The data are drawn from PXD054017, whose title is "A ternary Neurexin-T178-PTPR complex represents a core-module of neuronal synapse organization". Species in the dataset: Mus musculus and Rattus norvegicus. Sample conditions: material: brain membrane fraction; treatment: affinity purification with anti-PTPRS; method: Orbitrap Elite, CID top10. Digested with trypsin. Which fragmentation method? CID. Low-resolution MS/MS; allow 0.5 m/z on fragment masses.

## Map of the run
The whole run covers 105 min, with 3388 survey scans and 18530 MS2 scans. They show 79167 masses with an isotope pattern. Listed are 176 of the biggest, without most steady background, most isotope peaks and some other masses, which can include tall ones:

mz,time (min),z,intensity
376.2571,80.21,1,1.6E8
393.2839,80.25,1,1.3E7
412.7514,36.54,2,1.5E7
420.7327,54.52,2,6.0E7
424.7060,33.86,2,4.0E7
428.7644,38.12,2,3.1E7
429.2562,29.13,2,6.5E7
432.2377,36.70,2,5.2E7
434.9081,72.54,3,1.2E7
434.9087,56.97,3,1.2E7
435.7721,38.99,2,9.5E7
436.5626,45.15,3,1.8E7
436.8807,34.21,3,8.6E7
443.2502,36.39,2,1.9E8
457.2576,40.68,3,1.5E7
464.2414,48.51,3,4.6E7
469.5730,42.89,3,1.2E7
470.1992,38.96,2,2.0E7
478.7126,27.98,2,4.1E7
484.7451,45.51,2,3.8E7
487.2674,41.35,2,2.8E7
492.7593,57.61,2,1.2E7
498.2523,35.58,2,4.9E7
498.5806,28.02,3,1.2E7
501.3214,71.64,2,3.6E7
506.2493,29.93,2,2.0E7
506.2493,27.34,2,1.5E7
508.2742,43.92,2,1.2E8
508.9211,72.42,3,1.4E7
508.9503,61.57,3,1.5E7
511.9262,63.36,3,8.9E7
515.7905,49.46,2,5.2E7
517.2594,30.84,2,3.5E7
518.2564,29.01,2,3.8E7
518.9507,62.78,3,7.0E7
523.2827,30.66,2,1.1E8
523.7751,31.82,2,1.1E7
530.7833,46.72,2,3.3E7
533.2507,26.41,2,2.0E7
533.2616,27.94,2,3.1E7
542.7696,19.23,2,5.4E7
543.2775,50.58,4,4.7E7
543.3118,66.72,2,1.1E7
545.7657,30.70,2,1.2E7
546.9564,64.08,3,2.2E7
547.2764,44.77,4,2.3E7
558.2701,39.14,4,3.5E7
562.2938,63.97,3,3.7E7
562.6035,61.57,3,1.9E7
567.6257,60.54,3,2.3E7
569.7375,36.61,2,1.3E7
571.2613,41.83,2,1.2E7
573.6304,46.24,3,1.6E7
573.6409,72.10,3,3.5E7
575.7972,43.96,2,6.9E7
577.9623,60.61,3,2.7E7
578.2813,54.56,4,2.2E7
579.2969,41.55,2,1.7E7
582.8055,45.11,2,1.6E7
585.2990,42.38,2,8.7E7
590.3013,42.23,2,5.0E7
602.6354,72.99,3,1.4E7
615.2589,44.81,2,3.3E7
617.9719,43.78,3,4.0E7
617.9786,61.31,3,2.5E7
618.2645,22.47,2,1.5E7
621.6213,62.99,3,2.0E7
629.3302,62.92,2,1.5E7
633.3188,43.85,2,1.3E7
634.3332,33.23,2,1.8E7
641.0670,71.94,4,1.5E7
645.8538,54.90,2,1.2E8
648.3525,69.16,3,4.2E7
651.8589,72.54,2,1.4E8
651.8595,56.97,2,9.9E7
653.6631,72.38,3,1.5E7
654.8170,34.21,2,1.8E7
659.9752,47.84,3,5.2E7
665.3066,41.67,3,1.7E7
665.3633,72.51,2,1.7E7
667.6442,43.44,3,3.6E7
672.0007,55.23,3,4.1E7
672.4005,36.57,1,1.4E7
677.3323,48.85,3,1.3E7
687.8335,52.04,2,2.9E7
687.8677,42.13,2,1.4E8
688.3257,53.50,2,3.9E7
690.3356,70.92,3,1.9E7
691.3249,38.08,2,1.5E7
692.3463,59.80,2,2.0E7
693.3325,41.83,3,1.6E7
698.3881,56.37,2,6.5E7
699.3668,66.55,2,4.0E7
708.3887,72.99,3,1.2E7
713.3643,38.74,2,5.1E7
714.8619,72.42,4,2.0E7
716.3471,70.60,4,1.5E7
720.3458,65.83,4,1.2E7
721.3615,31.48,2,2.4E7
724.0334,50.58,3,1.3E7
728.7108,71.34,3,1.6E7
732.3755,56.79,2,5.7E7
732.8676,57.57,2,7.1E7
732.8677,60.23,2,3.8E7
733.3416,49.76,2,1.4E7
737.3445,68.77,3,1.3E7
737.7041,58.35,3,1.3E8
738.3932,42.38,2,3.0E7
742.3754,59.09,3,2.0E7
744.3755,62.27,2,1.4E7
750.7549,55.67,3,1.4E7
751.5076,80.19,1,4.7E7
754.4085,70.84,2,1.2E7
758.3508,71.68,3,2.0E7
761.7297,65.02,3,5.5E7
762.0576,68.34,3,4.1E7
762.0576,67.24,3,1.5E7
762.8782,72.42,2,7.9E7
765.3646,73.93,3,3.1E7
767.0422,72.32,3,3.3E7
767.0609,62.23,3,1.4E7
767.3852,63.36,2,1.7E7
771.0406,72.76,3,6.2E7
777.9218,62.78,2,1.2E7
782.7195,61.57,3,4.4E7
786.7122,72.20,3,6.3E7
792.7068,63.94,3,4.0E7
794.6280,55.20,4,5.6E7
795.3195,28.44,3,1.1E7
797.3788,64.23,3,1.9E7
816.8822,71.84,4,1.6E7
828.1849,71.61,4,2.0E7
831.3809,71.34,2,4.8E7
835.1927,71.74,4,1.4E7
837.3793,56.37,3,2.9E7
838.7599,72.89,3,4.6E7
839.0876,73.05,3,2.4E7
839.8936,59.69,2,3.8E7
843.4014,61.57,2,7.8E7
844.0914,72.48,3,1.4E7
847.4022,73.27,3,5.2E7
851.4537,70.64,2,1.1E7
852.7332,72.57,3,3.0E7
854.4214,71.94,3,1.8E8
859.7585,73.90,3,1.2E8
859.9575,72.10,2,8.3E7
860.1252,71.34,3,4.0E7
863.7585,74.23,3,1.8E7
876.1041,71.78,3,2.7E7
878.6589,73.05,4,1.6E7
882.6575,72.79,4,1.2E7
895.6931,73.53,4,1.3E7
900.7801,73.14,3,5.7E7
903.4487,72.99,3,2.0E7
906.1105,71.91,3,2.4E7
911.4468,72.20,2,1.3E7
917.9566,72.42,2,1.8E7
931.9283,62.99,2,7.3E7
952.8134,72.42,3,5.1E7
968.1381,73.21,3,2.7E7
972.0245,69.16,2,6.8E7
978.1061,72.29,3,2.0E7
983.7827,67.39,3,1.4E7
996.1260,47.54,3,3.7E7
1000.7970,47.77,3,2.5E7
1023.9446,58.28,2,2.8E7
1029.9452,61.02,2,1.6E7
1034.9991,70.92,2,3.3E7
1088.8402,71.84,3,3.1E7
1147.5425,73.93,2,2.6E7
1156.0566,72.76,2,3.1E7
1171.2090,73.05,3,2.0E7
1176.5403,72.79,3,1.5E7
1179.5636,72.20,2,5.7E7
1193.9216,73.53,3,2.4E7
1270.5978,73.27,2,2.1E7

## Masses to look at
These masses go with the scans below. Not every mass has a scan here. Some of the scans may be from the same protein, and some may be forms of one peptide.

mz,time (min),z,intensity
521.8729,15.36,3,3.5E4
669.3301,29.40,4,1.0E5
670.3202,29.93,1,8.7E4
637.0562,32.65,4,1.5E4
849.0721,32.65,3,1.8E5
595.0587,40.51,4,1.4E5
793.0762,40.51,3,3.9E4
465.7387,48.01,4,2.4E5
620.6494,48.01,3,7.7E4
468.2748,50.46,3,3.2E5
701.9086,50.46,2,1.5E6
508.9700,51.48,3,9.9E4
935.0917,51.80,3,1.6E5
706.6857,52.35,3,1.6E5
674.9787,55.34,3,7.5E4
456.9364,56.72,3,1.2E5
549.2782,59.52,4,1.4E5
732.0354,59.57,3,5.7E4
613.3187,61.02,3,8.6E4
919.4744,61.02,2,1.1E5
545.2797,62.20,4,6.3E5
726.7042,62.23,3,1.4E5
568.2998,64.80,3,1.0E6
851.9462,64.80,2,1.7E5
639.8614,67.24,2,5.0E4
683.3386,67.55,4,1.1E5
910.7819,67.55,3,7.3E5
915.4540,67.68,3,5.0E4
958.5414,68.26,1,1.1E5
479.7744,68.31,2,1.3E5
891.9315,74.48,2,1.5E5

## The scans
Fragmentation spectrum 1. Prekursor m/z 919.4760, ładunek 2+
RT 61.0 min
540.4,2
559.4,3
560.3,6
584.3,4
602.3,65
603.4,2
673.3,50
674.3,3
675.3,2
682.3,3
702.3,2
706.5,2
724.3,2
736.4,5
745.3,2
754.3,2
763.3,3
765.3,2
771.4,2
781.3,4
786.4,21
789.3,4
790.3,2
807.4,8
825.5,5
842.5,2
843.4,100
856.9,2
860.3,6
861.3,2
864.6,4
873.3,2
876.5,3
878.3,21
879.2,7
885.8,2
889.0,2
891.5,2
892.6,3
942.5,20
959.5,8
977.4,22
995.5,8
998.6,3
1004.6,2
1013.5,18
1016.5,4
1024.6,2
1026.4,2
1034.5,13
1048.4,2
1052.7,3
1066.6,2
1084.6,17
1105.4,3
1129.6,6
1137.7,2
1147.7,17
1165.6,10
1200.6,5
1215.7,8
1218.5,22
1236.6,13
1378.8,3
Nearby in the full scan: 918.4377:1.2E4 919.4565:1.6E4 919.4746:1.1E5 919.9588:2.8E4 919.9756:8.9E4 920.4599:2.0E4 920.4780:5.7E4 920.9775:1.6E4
Putative IDs: {"TIGSTYMAAVGLAPTAGTR": "99%"}
Interpreted peaks: 602.3 [y6], 673.3 [y7], 786.4 [y8], 843.4 [y9], 942.5 [y10], 1013.5 [y11], 1084.6 [y12], 1215.7 [y13], 754.3 [b7], 1165.6 [b12], 1236.6 [b13], 584.3 [y6-H2O], 1066.6 [y12-H2O], 736.4 [b7-H2O], 807.4 [b8-H2O], 878.3 [b9-H2O], 977.4 [b10-H2O], 1034.5 [b11-H2O], 1147.7 [b12-H2O], 1218.5 [b13-H2O], 995.5 [b10 or y11-H2O], 603.4 [y6 isotope], 674.3 [y7 isotope], 879.2 [b9-H2O isotope]

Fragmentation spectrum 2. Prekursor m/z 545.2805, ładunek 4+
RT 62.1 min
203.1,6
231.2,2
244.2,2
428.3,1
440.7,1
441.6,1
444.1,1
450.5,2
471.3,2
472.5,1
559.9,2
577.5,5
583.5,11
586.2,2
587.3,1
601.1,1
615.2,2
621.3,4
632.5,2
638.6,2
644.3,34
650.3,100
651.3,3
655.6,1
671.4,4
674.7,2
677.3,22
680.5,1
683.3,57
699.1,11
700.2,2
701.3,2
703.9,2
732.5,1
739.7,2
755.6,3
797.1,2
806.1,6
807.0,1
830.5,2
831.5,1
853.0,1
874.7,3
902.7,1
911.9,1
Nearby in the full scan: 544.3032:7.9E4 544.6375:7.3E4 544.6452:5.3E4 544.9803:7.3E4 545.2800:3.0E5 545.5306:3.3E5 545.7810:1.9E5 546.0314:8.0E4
Putative IDs: {"MVSLHTLSLDHNMIDNIPK": "99%"}
Interpreted peaks: 471.3 [y4], 586.2 [y5], 830.5 [y7], 699.1 [y12 2+], 755.6 [y13 2+], 806.1 [y14 2+], 874.7 [y15 2+], 583.5 [y15 3+], 650.3 [y17 3+], 683.3 [y18 3+], 644.3 [y17-H2O 3+], 203.1 [a2], 831.5 [y7 isotope]

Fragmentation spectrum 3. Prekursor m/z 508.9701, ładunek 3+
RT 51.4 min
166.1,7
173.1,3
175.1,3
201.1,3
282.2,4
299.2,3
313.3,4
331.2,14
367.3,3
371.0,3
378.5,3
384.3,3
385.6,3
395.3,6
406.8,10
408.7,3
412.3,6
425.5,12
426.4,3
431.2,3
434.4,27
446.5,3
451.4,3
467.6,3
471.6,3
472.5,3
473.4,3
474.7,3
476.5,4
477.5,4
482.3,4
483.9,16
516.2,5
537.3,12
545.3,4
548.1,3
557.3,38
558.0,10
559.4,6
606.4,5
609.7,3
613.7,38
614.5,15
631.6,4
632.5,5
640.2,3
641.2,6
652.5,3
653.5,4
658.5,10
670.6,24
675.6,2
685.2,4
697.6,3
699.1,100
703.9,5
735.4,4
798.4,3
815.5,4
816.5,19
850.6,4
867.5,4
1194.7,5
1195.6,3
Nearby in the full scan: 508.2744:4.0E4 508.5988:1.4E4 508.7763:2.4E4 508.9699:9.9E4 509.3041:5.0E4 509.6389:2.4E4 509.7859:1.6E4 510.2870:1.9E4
Putative IDs: {"KGLLFVPPNIDRR": "99%"}
Interpreted peaks: 175.1 [y1], 331.2 [y2], 867.5 [y7], 434.4 [y7 2+], 557.3 [y9 2+], 613.7 [y10 2+], 670.6 [y11 2+], 699.1 [y12 2+], 299.2 [b3], 412.3 [b4], 658.5 [b6], 378.5 [b7 2+], 1194.7 [b11], 313.3 [y2-H2O], 425.5 [y7-H2O 2+], 282.2 [b3-NH3], 395.3 [b4-NH3], 384.3 [a4], 483.9 [y8 2+ or b9 2+], 1195.6 [b11 isotope]

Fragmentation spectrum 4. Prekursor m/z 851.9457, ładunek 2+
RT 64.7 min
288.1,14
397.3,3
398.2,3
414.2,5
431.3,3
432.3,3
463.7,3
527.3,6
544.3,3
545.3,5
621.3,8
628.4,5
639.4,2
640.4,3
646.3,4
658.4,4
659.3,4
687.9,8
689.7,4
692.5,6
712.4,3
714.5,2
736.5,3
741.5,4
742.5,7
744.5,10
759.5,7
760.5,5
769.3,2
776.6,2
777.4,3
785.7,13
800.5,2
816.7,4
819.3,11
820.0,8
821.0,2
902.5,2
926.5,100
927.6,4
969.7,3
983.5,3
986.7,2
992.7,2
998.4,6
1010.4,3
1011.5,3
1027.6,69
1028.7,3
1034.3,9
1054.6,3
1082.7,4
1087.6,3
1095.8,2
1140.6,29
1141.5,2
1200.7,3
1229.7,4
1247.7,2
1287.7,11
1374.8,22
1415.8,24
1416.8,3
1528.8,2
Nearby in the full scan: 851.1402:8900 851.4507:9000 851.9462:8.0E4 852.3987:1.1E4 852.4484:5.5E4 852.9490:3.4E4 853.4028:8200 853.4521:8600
Putative IDs: {"NTISFITPHAFADLR": "99%"}
Interpreted peaks: 288.1 [y2], 621.3 [y5], 692.5 [y6], 926.5 [y8], 1027.6 [y9], 1140.6 [y10], 1287.7 [y11], 1374.8 [y12], 687.9 [y12 2+], 744.5 [y13 2+], 777.4 [b7], 1011.5 [b9], 1082.7 [b10], 1229.7 [b11], 1415.8 [b13], 1528.8 [b14], 398.2 [b4-H2O], 545.3 [b5-H2O], 658.4 [b6-H2O], 759.5 [b7-H2O], 983.5 [a9], 1054.6 [a10], 927.6 [y8 isotope], 1028.7 [y9 isotope], 1141.5 [y10 isotope], 1416.8 [b13 isotope]

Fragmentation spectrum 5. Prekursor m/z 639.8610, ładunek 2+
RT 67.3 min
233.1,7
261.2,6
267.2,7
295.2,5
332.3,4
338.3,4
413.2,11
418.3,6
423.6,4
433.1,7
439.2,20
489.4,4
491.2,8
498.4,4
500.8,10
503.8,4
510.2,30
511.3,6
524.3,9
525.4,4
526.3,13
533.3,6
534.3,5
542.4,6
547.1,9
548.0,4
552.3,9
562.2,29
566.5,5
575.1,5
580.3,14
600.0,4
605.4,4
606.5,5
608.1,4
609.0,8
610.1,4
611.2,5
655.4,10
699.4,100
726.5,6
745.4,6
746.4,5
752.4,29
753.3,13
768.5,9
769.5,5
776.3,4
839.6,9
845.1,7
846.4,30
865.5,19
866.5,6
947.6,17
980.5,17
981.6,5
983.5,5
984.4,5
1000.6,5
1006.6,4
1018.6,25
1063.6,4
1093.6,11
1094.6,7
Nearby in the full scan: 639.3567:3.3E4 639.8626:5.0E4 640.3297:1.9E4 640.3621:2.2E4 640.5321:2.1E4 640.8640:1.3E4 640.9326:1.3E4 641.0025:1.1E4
Putative IDs: {"FLATFPLASVGR": "99%"}
Interpreted peaks: 418.3 [y4], 489.4 [y5], 699.4 [y7], 846.4 [y8], 947.6 [y9], 1018.6 [y10], 566.5 [y11 2+], 261.2 [b2], 332.3 [b3], 580.3 [b5], 1000.6 [y10-H2O], 500.8 [y10-H2O 2+], 562.2 [b5-H2O], 233.1 [a2], 552.3 [a5]

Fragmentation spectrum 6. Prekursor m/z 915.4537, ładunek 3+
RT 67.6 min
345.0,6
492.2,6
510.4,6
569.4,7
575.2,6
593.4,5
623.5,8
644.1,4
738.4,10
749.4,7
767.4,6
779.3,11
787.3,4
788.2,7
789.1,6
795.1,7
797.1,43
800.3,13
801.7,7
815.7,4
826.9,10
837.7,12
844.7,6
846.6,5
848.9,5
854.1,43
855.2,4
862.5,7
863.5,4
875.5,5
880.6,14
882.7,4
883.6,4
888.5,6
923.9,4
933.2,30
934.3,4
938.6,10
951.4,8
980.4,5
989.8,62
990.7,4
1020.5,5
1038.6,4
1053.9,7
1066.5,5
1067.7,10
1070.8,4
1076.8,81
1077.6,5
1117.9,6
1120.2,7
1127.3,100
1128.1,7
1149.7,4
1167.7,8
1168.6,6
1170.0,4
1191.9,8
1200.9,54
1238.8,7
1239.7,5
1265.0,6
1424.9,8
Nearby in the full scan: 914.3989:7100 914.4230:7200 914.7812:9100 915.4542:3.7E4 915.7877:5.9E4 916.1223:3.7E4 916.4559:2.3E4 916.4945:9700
Putative IDs: {"DTGAFTC[Propionamide]IASNPAGEATQTVDLHIIK": "90%"}
Interpreted peaks: 510.4 [y4], 623.5 [y5], 738.4 [y6], 837.7 [y7], 938.6 [y8], 1167.7 [y10], 1238.8 [y11], 1424.9 [y13], 797.1 [y15 2+], 854.1 [y16 2+], 933.2 [y18 2+], 989.8 [y19 2+], 1076.8 [y20 2+], 1127.3 [y21 2+], 1200.9 [y22 2+], 492.2 [b5], 593.4 [b6], 767.4 [b7], 880.6 [b8], 951.4 [b9], 1038.6 [b10], 1149.7 [y10-H2O], 1067.7 [y20-H2O 2+], 749.4 [b7-H2O], 862.5 [b8-H2O], 1020.5 [b10-H2O], 863.5 [b8-H2O isotope], 1168.6 [y10 isotope], 1239.7 [y11 isotope]

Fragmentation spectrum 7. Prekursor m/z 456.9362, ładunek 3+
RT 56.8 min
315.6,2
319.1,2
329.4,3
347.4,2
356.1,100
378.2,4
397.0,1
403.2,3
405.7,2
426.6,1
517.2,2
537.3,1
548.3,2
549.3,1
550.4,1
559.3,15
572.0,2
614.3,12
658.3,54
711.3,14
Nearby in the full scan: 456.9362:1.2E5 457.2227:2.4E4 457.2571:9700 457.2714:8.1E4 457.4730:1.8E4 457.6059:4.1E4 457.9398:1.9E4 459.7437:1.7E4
Against scan 3, this peptide measures about 156.10 Da lighter. Shared peaks include that scan's b6 and b7 2+. Moved by the same mass, divided by the ion's charge: that scan's y7 to 711.3 (y6 here), y7 2+ to 356.1 (y6 2+ here).
Putative IDs: {"KGLLFVPPNIDR": "90%"}
Interpreted peaks: 403.2 [y3], 517.2 [y4], 614.3 [y5], 711.3 [y6], 356.1 [y6 2+], 405.7 [y7 2+], 559.3 [b5], 658.3 [b6], 378.2 [b7 2+]

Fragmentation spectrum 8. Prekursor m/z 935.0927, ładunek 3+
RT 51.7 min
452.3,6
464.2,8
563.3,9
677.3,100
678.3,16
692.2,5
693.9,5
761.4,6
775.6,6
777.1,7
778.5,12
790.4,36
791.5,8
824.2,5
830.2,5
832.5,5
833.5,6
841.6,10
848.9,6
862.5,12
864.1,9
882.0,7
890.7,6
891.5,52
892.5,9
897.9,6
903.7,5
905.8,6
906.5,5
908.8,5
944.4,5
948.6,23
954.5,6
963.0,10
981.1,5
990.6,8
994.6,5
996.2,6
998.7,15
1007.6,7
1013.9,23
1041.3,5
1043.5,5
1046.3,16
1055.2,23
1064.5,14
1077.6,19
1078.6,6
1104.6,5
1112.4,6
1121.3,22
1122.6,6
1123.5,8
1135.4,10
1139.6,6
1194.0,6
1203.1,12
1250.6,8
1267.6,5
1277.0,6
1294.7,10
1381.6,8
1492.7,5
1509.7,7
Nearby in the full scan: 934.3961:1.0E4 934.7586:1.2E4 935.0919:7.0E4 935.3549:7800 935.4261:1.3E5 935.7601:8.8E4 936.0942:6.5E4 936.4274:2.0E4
Putative IDs: {"VSNVYSQTN[Deamidated]GAQMQGC[Carbamidomethyl]SVTLPQSMSK": "95%"}
Interpreted peaks: 452.3 [y4], 677.3 [y6], 790.4 [y7], 891.5 [y8], 990.6 [y9], 1077.6 [y10], 1294.7 [y12], 841.6 [y15 2+], 963.0 [y18 2+], 1013.9 [y19 2+], 1121.3 [y21 2+], 563.3 [b5], 778.5 [b7], 994.6 [b9], 1122.6 [b11], 1250.6 [b12], 1381.6 [b13], 1509.7 [b14], 864.1 [b16 2+], 1007.6 [b19 2+], 832.5 [y15-H2O 2+], 761.4 [b7-NH3], 862.5 [b8-NH3], 1104.6 [b11-H2O], 1492.7 [b14-NH3], 998.7 [b19-H2O 2+], 1055.2 [b20-H2O 2+], 678.3 [y6 isotope], 791.5 [y7 isotope], 892.5 [y8 isotope], 1078.6 [y10 isotope]

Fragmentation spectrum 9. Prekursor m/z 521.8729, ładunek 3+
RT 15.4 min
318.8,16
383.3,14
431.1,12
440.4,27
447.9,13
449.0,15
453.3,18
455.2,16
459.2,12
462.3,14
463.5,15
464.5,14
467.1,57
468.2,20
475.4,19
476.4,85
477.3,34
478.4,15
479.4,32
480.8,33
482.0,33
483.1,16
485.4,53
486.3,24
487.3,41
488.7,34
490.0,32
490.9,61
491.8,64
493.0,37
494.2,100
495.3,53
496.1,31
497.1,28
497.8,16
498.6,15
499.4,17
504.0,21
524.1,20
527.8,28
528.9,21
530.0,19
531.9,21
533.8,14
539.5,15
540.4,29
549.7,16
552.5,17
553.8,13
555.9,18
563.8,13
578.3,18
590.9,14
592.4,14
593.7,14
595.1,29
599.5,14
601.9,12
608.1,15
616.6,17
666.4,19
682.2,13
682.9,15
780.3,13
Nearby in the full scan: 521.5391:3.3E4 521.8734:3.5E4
Putative IDs: {"QAMGHEENAQC[Carbamidomethyl]C[Carbamidomethyl]K selected as M+1": "75%", "Q[Deamidated]AMGHEENAQC[Carbamidomethyl]C[Carbamidomethyl]K": "10%"}
Interpreted peaks (first sequence): 467.1 [y3], 595.1 [y4], 666.4 [y5], 780.3 [y6], 455.2 [y7 2+ or y11 3+], 468.2 [y3 isotope]

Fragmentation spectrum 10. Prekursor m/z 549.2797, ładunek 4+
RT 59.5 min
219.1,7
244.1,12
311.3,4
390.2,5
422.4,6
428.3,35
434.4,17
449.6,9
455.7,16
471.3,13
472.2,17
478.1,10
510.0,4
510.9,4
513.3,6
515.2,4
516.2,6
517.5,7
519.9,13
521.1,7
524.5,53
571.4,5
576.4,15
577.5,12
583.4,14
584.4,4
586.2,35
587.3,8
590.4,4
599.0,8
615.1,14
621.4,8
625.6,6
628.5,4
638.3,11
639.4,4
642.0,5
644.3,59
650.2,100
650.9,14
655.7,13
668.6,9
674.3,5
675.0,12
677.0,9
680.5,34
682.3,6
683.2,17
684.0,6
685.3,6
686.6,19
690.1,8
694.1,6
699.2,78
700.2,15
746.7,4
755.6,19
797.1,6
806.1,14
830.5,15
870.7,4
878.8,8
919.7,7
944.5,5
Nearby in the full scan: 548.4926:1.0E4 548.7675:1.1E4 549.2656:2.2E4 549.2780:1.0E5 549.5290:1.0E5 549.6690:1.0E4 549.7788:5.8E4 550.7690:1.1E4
Compared with scan 2, this peptide measures about 16.00 Da heavier. Recurring here: scan 2's y4, y5, y7, y13 2+, y14 2+, y15 3+ and y17 3+.
Putative IDs: {"M[Oxidation]VSLHTLSLDHNMIDNIPK": "99%"}
Interpreted peaks: 244.1 [y2], 471.3 [y4], 586.2 [y5], 830.5 [y7], 944.5 [y8], 599.0 [y10 2+], 655.7 [y11 2+], 755.6 [y13 2+], 806.1 [y14 2+], 583.4 [y15 3+], 650.2 [y17 3+], 685.3 [b6], 455.7 [b12 3+], 919.7 [b16 2+], 219.1 [a2], 683.2 [b12 2+ or y18 3+], 699.2 [y6 or y12 2+], 587.3 [y5 isotope]

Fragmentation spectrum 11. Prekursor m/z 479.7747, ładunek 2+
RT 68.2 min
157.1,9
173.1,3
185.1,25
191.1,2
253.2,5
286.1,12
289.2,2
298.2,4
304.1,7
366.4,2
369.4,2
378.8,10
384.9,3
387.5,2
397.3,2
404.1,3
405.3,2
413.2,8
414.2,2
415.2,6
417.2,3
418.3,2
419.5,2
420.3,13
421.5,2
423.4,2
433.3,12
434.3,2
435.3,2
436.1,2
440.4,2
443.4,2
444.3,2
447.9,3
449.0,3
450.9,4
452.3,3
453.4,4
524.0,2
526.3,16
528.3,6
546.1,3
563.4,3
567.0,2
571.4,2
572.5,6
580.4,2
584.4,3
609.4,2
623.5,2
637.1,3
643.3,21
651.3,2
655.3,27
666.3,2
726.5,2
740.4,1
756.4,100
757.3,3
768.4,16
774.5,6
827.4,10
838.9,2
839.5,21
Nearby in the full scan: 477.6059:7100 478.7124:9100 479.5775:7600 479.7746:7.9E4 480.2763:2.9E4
Putative IDs: {"LALDLEIAT": "90%", "LALDIEIAT": "5%"}
Interpreted peaks (first sequence): 191.1 [y2], 304.1 [y3], 433.3 [y4], 774.5 [y7], 185.1 [b2], 298.2 [b3], 413.2 [b4], 526.3 [b5], 655.3 [b6], 768.4 [b7], 839.5 [b8], 173.1 [y2-H2O], 286.1 [y3-H2O], 415.2 [y4-H2O], 528.3 [y5-H2O], 643.3 [y6-H2O], 756.4 [y7-H2O], 827.4 [y8-H2O], 157.1 [a2], 414.2 [b4 isotope], 434.3 [y4 isotope], 757.3 [y7-H2O isotope]

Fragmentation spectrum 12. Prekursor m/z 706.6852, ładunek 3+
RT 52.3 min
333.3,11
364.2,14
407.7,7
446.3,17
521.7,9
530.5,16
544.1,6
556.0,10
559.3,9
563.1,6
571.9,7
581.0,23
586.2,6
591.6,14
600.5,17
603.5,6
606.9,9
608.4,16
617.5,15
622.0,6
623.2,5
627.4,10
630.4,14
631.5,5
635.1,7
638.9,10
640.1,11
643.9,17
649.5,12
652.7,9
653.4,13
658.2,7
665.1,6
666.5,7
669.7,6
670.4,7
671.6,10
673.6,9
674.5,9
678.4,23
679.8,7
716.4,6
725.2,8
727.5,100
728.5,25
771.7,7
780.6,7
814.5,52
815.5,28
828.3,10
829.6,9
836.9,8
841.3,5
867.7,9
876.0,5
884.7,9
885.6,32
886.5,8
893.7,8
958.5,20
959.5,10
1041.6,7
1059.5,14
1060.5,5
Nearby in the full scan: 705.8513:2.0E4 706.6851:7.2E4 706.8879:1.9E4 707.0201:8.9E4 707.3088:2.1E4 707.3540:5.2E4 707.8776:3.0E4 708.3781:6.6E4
Putative IDs: {"LSREDDLETC[Propionamide]ASPALLTGR": "90%"}
Interpreted peaks: 333.3 [y3], 446.3 [y4], 559.3 [y5], 630.4 [y6], 727.5 [y7], 364.2 [y7 2+], 814.5 [y8], 885.6 [y9], 581.0 [y11 2+], 716.4 [b6], 829.6 [b7], 958.5 [b8], 617.5 [b10 2+], 652.7 [b11 2+], 780.6 [b14 2+], 836.9 [b15 2+], 893.7 [b16 2+], 571.9 [y11-H2O 2+], 608.4 [b10-H2O 2+], 643.9 [b11-H2O 2+], 530.5 [y10 2+ or b9 2+], 1059.5 [b9 or y10], 631.5 [y6 isotope], 728.5 [y7 isotope], 815.5 [y8 isotope], 886.5 [y9 isotope]

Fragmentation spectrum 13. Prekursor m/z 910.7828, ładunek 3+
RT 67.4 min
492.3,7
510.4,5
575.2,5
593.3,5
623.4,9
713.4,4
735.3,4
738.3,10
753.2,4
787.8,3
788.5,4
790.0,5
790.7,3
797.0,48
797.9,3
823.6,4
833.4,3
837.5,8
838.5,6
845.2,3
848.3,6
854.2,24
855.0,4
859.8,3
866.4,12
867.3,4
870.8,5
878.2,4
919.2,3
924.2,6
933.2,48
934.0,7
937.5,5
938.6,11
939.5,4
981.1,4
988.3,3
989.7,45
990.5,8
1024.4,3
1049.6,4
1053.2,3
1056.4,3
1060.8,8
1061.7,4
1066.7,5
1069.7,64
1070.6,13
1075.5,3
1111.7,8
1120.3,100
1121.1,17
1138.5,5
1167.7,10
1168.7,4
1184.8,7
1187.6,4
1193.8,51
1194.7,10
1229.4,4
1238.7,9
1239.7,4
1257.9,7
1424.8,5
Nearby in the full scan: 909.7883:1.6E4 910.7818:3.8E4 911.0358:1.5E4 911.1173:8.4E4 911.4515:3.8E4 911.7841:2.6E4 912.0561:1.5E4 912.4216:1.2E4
Relative to scan 6, the neutral mass is about 14.01 Da lighter. Recurring here: that scan's y8, y10, y11, y13, y15 2+, y16 2+, y18 2+ and y19 2+. Moved by the same mass, divided by the ion's charge: scan 6's b7 to 753.2, b8 to 866.4, b9 to 937.5, b10 to 1024.4, y20 2+ to 1069.7.
Putative IDs: {"DTGAFTC[Carbamidomethyl]IASNPAGEATQTVDLHIIK": "99%"}
Interpreted peaks: 510.4 [y4], 623.4 [y5], 837.5 [y7], 938.6 [y8], 1066.7 [y9], 1167.7 [y10], 1238.7 [y11], 1424.8 [y13], 797.0 [y15 2+], 854.2 [y16 2+], 933.2 [y18 2+], 989.7 [y19 2+], 1069.7 [y20 2+], 1120.3 [y21 2+], 1193.8 [y22 2+], 593.3 [b6], 753.2 [b7], 866.4 [b8], 937.5 [b9], 1024.4 [b10], 1138.5 [b11], 1049.6 [y9-NH3], 735.3 [b7-H2O], 867.3 [b8 isotope], 939.5 [y8 isotope], 1168.7 [y10 isotope], 1239.7 [y11 isotope]

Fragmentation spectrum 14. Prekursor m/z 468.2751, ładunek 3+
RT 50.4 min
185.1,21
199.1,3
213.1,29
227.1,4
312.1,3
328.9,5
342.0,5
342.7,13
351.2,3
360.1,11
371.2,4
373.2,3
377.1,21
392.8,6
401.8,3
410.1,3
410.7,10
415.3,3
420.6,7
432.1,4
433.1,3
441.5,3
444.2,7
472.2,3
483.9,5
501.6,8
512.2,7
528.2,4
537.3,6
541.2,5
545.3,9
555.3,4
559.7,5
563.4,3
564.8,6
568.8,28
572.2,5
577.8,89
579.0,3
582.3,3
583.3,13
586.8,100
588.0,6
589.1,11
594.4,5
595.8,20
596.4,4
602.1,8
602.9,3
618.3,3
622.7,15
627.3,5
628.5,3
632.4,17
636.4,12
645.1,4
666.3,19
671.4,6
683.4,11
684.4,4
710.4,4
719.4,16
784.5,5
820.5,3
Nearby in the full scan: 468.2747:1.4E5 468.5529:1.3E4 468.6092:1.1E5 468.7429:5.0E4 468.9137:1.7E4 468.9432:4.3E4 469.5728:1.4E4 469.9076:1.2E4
Putative IDs: {"IVVAEATSSTALLK": "99%"}
Interpreted peaks: 373.2 [y3], 444.2 [y4], 545.3 [y5], 632.4 [y6], 719.4 [y7], 360.1 [y7 2+], 820.5 [y8], 410.7 [y8 2+], 595.8 [y12 2+], 213.1 [b2], 312.1 [b3], 512.2 [b5], 583.3 [b6], 342.7 [b7 2+], 586.8 [y12-H2O 2+], 636.4 [y13-H2O 2+], 666.3 [b7-H2O], 377.1 [b8-H2O 2+], 185.1 [a2]

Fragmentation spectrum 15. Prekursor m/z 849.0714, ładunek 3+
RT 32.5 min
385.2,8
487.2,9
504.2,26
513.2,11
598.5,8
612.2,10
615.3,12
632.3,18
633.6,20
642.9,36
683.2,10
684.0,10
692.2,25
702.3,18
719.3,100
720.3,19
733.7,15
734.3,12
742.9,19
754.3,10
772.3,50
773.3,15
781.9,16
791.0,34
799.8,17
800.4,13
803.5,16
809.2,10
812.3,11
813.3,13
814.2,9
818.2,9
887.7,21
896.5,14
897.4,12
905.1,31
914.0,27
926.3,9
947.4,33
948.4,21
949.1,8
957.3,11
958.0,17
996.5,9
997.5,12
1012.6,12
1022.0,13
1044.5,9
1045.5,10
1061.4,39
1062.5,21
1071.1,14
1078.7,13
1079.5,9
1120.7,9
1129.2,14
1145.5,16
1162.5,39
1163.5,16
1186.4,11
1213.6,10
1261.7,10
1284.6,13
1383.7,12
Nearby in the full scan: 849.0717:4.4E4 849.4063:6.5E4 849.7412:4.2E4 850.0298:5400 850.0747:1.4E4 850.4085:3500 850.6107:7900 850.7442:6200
Putative IDs: {"TGTKPSAEPQSEAVTNVESQNTNR": "98%"}
Interpreted peaks: 504.2 [y4], 632.3 [y5], 719.3 [y6], 947.4 [y8], 1061.4 [y9], 1162.5 [y10], 1261.7 [y11], 772.3 [b8], 997.5 [b10], 1284.6 [b13], 642.9 [b13 2+], 1383.7 [b14], 692.2 [b14 2+], 742.9 [b15 2+], 799.8 [b16 2+], 914.0 [b18 2+], 957.3 [b19 2+], 1078.7 [b21 2+], 1129.2 [b22 2+], 487.2 [y4-NH3], 1145.5 [y10-NH3], 754.3 [b8-H2O], 683.2 [b14-H2O 2+], 791.0 [b16-H2O 2+], 905.1 [b18-H2O 2+], 1012.6 [b20-H2O 2+], 615.3 [y5-NH3 or a7], 1213.6 [b12 or y23-H2O 2+], 720.3 [y6 isotope], 773.3 [b8 isotope], 948.4 [y8 isotope], 1062.5 [y9 isotope], 1163.5 [y10 isotope]

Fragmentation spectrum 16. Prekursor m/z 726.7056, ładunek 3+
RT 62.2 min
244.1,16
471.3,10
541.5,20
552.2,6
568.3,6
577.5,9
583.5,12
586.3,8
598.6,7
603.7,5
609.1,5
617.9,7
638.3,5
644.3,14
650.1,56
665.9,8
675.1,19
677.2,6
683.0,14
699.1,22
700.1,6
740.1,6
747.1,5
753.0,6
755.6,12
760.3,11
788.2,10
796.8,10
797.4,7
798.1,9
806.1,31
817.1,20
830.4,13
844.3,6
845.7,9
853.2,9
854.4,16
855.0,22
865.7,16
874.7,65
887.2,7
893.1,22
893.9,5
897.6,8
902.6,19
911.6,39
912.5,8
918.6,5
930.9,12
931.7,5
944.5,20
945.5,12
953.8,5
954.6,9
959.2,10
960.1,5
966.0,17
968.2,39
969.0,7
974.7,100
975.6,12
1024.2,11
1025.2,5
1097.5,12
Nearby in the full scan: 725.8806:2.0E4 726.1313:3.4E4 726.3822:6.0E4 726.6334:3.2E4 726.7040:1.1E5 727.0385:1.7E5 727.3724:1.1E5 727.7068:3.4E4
Same neutral mass as scan 2, in a different charge state and at about the same time. The peaks in common include that scan's y7, y12 2+, y13 2+, y14 2+, y15 2+, y15 3+, y17 3+ and y18 3+.
Putative IDs: {"MVSLHTLSLDHNMIDNIPK": "99%"}
Interpreted peaks: 244.1 [y2], 471.3 [y4], 586.3 [y5], 830.4 [y7], 944.5 [y8], 541.5 [y9 2+], 699.1 [y12 2+], 755.6 [y13 2+], 806.1 [y14 2+], 874.7 [y15 2+], 583.5 [y15 3+], 930.9 [y16 2+], 974.7 [y17 2+], 650.1 [y17 3+], 1024.2 [y18 2+], 683.0 [y18 3+], 1097.5 [b10], 617.9 [b11 2+], 675.1 [b12 2+], 854.4 [b15 2+], 911.6 [b16 2+], 968.2 [b17 2+], 665.9 [b12-H2O 2+], 902.6 [b16-H2O 2+], 959.2 [b17-H2O 2+], 796.8 [b14 2+ or y14-H2O 2+], 945.5 [y8 isotope]

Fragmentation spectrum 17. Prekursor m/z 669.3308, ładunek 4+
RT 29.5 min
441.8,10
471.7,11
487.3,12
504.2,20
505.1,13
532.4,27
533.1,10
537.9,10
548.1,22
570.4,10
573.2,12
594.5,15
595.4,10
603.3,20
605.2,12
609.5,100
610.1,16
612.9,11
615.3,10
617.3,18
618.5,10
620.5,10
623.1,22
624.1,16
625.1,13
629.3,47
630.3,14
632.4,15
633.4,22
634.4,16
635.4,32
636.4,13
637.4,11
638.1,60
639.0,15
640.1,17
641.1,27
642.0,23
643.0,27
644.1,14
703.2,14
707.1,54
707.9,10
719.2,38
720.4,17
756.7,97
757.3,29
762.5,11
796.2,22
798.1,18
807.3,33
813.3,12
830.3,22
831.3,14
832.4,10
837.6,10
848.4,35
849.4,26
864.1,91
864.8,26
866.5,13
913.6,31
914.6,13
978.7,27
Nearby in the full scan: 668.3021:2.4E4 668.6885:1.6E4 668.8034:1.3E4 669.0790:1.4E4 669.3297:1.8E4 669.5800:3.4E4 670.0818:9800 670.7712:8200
Putative IDs: {"KTGTKPSAEPQSEAVTNVESQNTNR selected as M+1": "90%"}
Interpreted peaks: 504.2 [y4], 632.4 [y5], 719.2 [y6], 848.4 [y7], 707.1 [b14 2+], 756.7 [b15 2+], 807.3 [b16 2+], 864.1 [b17 2+], 913.6 [b18 2+], 609.5 [b18 3+], 720.4 [y6 isotope]

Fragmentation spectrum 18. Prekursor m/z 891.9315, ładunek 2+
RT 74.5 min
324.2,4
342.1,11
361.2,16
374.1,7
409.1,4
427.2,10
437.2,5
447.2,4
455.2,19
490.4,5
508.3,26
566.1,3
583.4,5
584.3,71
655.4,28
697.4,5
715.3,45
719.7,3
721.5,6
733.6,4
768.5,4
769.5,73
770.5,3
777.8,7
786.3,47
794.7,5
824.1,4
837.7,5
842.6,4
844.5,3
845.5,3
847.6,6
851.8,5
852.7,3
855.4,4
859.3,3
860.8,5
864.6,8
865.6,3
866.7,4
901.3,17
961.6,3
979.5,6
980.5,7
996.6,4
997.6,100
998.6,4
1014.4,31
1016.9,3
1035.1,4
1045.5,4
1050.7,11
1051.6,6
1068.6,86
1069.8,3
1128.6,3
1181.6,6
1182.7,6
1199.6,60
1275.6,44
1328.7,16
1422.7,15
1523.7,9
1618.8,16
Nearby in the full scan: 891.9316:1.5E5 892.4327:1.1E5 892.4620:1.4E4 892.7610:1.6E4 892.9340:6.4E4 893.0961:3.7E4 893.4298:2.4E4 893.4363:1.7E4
Putative IDs: {"[Gln->pyro-Glu]-QTELEMADLNFFTLK": "99%"}
Interpreted peaks: 361.2 [y3], 508.3 [y4], 655.4 [y5], 769.5 [y6], 997.6 [y8], 1068.6 [y9], 1199.6 [y10], 1328.7 [y11], 721.5 [y12 2+], 342.1 [b3], 455.2 [b4], 584.3 [b5], 715.3 [b6], 786.3 [b7], 901.3 [b8], 1014.4 [b9], 1128.6 [b10], 1275.6 [b11], 1422.7 [b12], 1523.7 [b13], 864.6 [y7-H2O], 979.5 [y8-H2O], 980.5 [y8-NH3], 1050.7 [y9-H2O], 1181.6 [y10-H2O], 1182.7 [y10-NH3], 324.2 [b3-H2O], 437.2 [b4-H2O], 566.1 [b5-H2O], 697.4 [b6-H2O], 996.6 [b9-H2O], 1618.8 [b14-H2O], 427.2 [a4], 770.5 [y6 isotope], 865.6 [y7-H2O isotope], 998.6 [y8 isotope], 1069.8 [y9 isotope]

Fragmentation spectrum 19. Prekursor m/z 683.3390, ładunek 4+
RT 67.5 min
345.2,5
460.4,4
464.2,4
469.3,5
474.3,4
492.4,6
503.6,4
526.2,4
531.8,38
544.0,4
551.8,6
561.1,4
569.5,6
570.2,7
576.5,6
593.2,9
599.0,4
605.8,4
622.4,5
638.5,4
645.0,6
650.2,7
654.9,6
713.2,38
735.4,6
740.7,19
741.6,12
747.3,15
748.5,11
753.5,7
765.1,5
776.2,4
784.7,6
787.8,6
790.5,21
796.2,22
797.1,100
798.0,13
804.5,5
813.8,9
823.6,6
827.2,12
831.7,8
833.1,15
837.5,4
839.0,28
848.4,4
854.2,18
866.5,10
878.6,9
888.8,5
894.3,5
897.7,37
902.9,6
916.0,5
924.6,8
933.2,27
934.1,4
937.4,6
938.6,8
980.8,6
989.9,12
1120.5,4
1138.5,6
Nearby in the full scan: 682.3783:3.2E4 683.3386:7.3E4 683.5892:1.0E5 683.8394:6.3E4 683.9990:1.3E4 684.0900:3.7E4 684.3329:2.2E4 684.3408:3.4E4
The same neutral mass as scan 13, in a different charge state and at about the same time. Recurring here: that scan's b9, b11, y7, y8, y15 2+, y16 2+, y18 2+ and y19 2+.
Putative IDs: {"DTGAFTC[Carbamidomethyl]IASNPAGEATQTVDLHIIK": "99%"}
Interpreted peaks: 837.5 [y7], 938.6 [y8], 713.2 [y13 2+], 748.5 [y14 2+], 797.1 [y15 2+], 531.8 [y15 3+], 854.2 [y16 2+], 897.7 [y17 2+], 933.2 [y18 2+], 989.9 [y19 2+], 796.2 [y22 3+], 839.0 [y24 3+], 345.2 [b4], 593.2 [b6], 753.5 [b7], 866.5 [b8], 937.4 [b9], 1138.5 [b11], 833.1 [b17 2+], 474.3 [b5-H2O], 735.4 [b7-H2O], 848.4 [b8-H2O], 747.3 [b15 2+ or y21 3+]

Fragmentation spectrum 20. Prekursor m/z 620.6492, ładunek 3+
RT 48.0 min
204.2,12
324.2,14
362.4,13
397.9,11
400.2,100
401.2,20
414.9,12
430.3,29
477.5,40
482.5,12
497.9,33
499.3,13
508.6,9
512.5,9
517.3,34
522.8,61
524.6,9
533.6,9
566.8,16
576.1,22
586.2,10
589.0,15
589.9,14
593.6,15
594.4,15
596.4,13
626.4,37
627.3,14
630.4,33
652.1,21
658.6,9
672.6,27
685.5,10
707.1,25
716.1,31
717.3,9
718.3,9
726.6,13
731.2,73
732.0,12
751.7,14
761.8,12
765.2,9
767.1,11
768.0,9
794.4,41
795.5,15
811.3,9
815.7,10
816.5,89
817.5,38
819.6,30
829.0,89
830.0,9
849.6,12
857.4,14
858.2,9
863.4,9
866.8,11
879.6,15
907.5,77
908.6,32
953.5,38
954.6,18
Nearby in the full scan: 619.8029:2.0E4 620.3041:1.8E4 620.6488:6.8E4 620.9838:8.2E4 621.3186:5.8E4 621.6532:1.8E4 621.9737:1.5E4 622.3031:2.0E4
Putative IDs: {"ARGDPEPAIHWISPEGK": "99%"}
Interpreted peaks: 204.2 [y2], 430.3 [y4], 517.3 [y5], 630.4 [y6], 816.5 [y7], 953.5 [y8], 477.5 [y8 2+], 731.2 [y13 2+], 400.2 [b4], 626.4 [b6], 362.4 [b7 2+], 794.4 [b8], 397.9 [b8 2+], 907.5 [b9], 522.8 [b10 2+], 672.6 [b12 2+], 716.1 [b13 2+], 829.0 [b15 2+], 857.4 [b16 2+], 499.3 [y5-H2O], 401.2 [b4 isotope], 627.3 [b6 isotope], 795.5 [b8 isotope], 817.5 [y7 isotope], 908.6 [b9 isotope], 954.6 [y8 isotope]

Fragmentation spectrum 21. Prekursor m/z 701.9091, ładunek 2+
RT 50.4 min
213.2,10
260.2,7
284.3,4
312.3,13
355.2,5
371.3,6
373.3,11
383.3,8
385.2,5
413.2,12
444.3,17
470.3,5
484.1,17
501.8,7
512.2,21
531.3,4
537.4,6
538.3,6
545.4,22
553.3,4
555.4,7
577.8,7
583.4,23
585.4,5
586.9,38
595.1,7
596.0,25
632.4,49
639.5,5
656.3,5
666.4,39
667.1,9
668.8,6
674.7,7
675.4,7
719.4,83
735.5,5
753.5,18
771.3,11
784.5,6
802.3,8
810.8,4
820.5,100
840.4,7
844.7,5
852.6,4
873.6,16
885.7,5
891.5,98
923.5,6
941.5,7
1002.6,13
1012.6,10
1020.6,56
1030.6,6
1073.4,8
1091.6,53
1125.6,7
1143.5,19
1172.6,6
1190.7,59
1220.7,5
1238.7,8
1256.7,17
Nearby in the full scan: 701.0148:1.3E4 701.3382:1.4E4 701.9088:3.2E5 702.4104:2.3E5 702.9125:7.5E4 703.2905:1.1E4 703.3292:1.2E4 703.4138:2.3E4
The same neutral mass as scan 14, at another charge and at about the same time. The peaks in common include scan 14's b6, y3, y4, y5, y6, y7, y8 and y12 2+.
Putative IDs: {"IVVAEATSSTALLK": "99%"}
Interpreted peaks: 260.2 [y2], 373.3 [y3], 444.3 [y4], 545.4 [y5], 632.4 [y6], 719.4 [y7], 820.5 [y8], 891.5 [y9], 1020.6 [y10], 1091.6 [y11], 1190.7 [y12], 596.0 [y12 2+], 213.2 [b2], 312.3 [b3], 383.3 [b4], 512.2 [b5], 583.4 [b6], 771.3 [b8], 1030.6 [b11], 1143.5 [b12], 1256.7 [b13], 873.6 [y9-H2O], 1172.6 [y12-H2O], 586.9 [y12-H2O 2+], 666.4 [b7-H2O], 753.5 [b8-H2O], 840.4 [b9-H2O], 941.5 [b10-H2O], 1012.6 [b11-H2O], 1125.6 [b12-H2O], 1238.7 [b13-H2O], 284.3 [a3], 555.4 [a6], 1002.6 [y10-H2O or a11]

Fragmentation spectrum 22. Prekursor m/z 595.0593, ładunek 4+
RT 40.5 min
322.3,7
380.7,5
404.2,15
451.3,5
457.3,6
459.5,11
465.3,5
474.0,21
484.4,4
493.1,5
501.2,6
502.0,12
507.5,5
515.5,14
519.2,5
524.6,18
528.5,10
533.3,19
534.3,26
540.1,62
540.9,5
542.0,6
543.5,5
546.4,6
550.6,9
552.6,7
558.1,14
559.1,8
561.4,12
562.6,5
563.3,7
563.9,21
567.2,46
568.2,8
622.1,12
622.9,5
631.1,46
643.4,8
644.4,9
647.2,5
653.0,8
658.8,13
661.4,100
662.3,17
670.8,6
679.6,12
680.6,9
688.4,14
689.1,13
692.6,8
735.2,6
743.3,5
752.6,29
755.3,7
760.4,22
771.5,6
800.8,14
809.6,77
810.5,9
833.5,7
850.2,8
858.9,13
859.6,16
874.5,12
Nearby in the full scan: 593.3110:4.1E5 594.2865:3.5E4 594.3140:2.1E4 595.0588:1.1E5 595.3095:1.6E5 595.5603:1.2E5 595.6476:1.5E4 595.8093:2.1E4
Putative IDs: {"AHTKPNALLTNVDQNVQETQR": "99%"}
Interpreted peaks: 404.2 [y3], 533.3 [y4], 661.4 [y5], 760.4 [y6], 380.7 [y6 2+], 874.5 [y7], 833.5 [b8], 474.0 [b9 2+], 524.6 [b10 2+], 631.1 [b12 2+], 688.4 [b13 2+], 752.6 [b14 2+], 809.6 [b15 2+], 540.1 [b15 3+], 858.9 [b16 2+], 643.4 [y5-H2O], 515.5 [b10-H2O 2+], 502.0 [y8 2+ or b14 3+], 662.3 [y5 isotope]

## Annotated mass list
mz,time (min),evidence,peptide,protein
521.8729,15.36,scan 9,QAMGHEENAQC[Carbamidomethyl]C[Carbamidomethyl]K selected as M+1 (uncertain),Lrfn5
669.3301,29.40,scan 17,KTGTKPSAEPQSEAVTNVESQNTNR selected as M+1,Lrfn5
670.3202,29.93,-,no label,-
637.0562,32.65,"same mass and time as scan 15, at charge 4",TGTKPSAEPQSEAVTNVESQNTNR,Lrfn5
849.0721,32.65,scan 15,TGTKPSAEPQSEAVTNVESQNTNR,Lrfn5
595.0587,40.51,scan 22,AHTKPNALLTNVDQNVQETQR,Lrfn5
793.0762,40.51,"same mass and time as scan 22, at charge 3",AHTKPNALLTNVDQNVQETQR,Lrfn5
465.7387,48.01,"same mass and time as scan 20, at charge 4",ARGDPEPAIHWISPEGK,Lrfn5
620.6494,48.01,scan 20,ARGDPEPAIHWISPEGK,Lrfn5
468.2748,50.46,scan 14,IVVAEATSSTALLK,Lrfn5
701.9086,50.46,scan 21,IVVAEATSSTALLK,Lrfn5
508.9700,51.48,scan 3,KGLLFVPPNIDRR,Lrfn5
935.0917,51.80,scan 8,VSNVYSQTN[Deamidated]GAQMQGC[Carbamidomethyl]SVTLPQSMSK,Lrfn5
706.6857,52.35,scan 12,LSREDDLETC[Propionamide]ASPALLTGR,Lrfn5
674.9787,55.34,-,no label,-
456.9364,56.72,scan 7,KGLLFVPPNIDR,Lrfn5
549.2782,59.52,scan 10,M[Oxidation]VSLHTLSLDHNMIDNIPK,Lrfn5
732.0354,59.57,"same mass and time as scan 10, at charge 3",M[Oxidation]VSLHTLSLDHNMIDNIPK,Lrfn5
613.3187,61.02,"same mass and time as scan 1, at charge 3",TIGSTYMAAVGLAPTAGTR,Adcy1
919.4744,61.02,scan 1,TIGSTYMAAVGLAPTAGTR,Adcy1
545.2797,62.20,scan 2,MVSLHTLSLDHNMIDNIPK,Lrfn5
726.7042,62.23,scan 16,MVSLHTLSLDHNMIDNIPK,Lrfn5
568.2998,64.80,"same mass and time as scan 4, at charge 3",NTISFITPHAFADLR,Lrfn5
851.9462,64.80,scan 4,NTISFITPHAFADLR,Lrfn5
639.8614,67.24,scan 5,FLATFPLASVGR,Ptpru
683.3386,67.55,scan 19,DTGAFTC[Carbamidomethyl]IASNPAGEATQTVDLHIIK,Lrfn5
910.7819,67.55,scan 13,DTGAFTC[Carbamidomethyl]IASNPAGEATQTVDLHIIK,Lrfn5
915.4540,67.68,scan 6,DTGAFTC[Propionamide]IASNPAGEATQTVDLHIIK,Lrfn5
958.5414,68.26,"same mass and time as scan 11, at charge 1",LALDLEIAT,"KRT1 of Homo sapiens (or a close relative), a contaminant"
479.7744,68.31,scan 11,LALDLEIAT,"KRT1 of Homo sapiens (or a close relative), a contaminant"
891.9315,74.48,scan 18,[Gln->pyro-Glu]-QTELEMADLNFFTLK,Adcy1

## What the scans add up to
- Scans 1 and 18: 2 peptides of Adenylate cyclase type 1 (Adcy1, O88444, Mus musculus). These scans cover residues 576-590 and 920-938 of its 1118 residues.
- Scans 2, 3, 4, 6, 7, 8, 9, 10, 12, 13, 14, 15, 16, 17, 19, 20, 21 and 22: 13 peptides of Leucine-rich repeat and fibronectin type-III domain-containing protein 5 (Lrfn5, Q8BXA0, Mus musculus). These scans cover residues 40-52, 85-99, 170-188, 254-272, 310-326, 351-376, 421-434, 566-604, 646-670 and 695-715 of its 719 residues.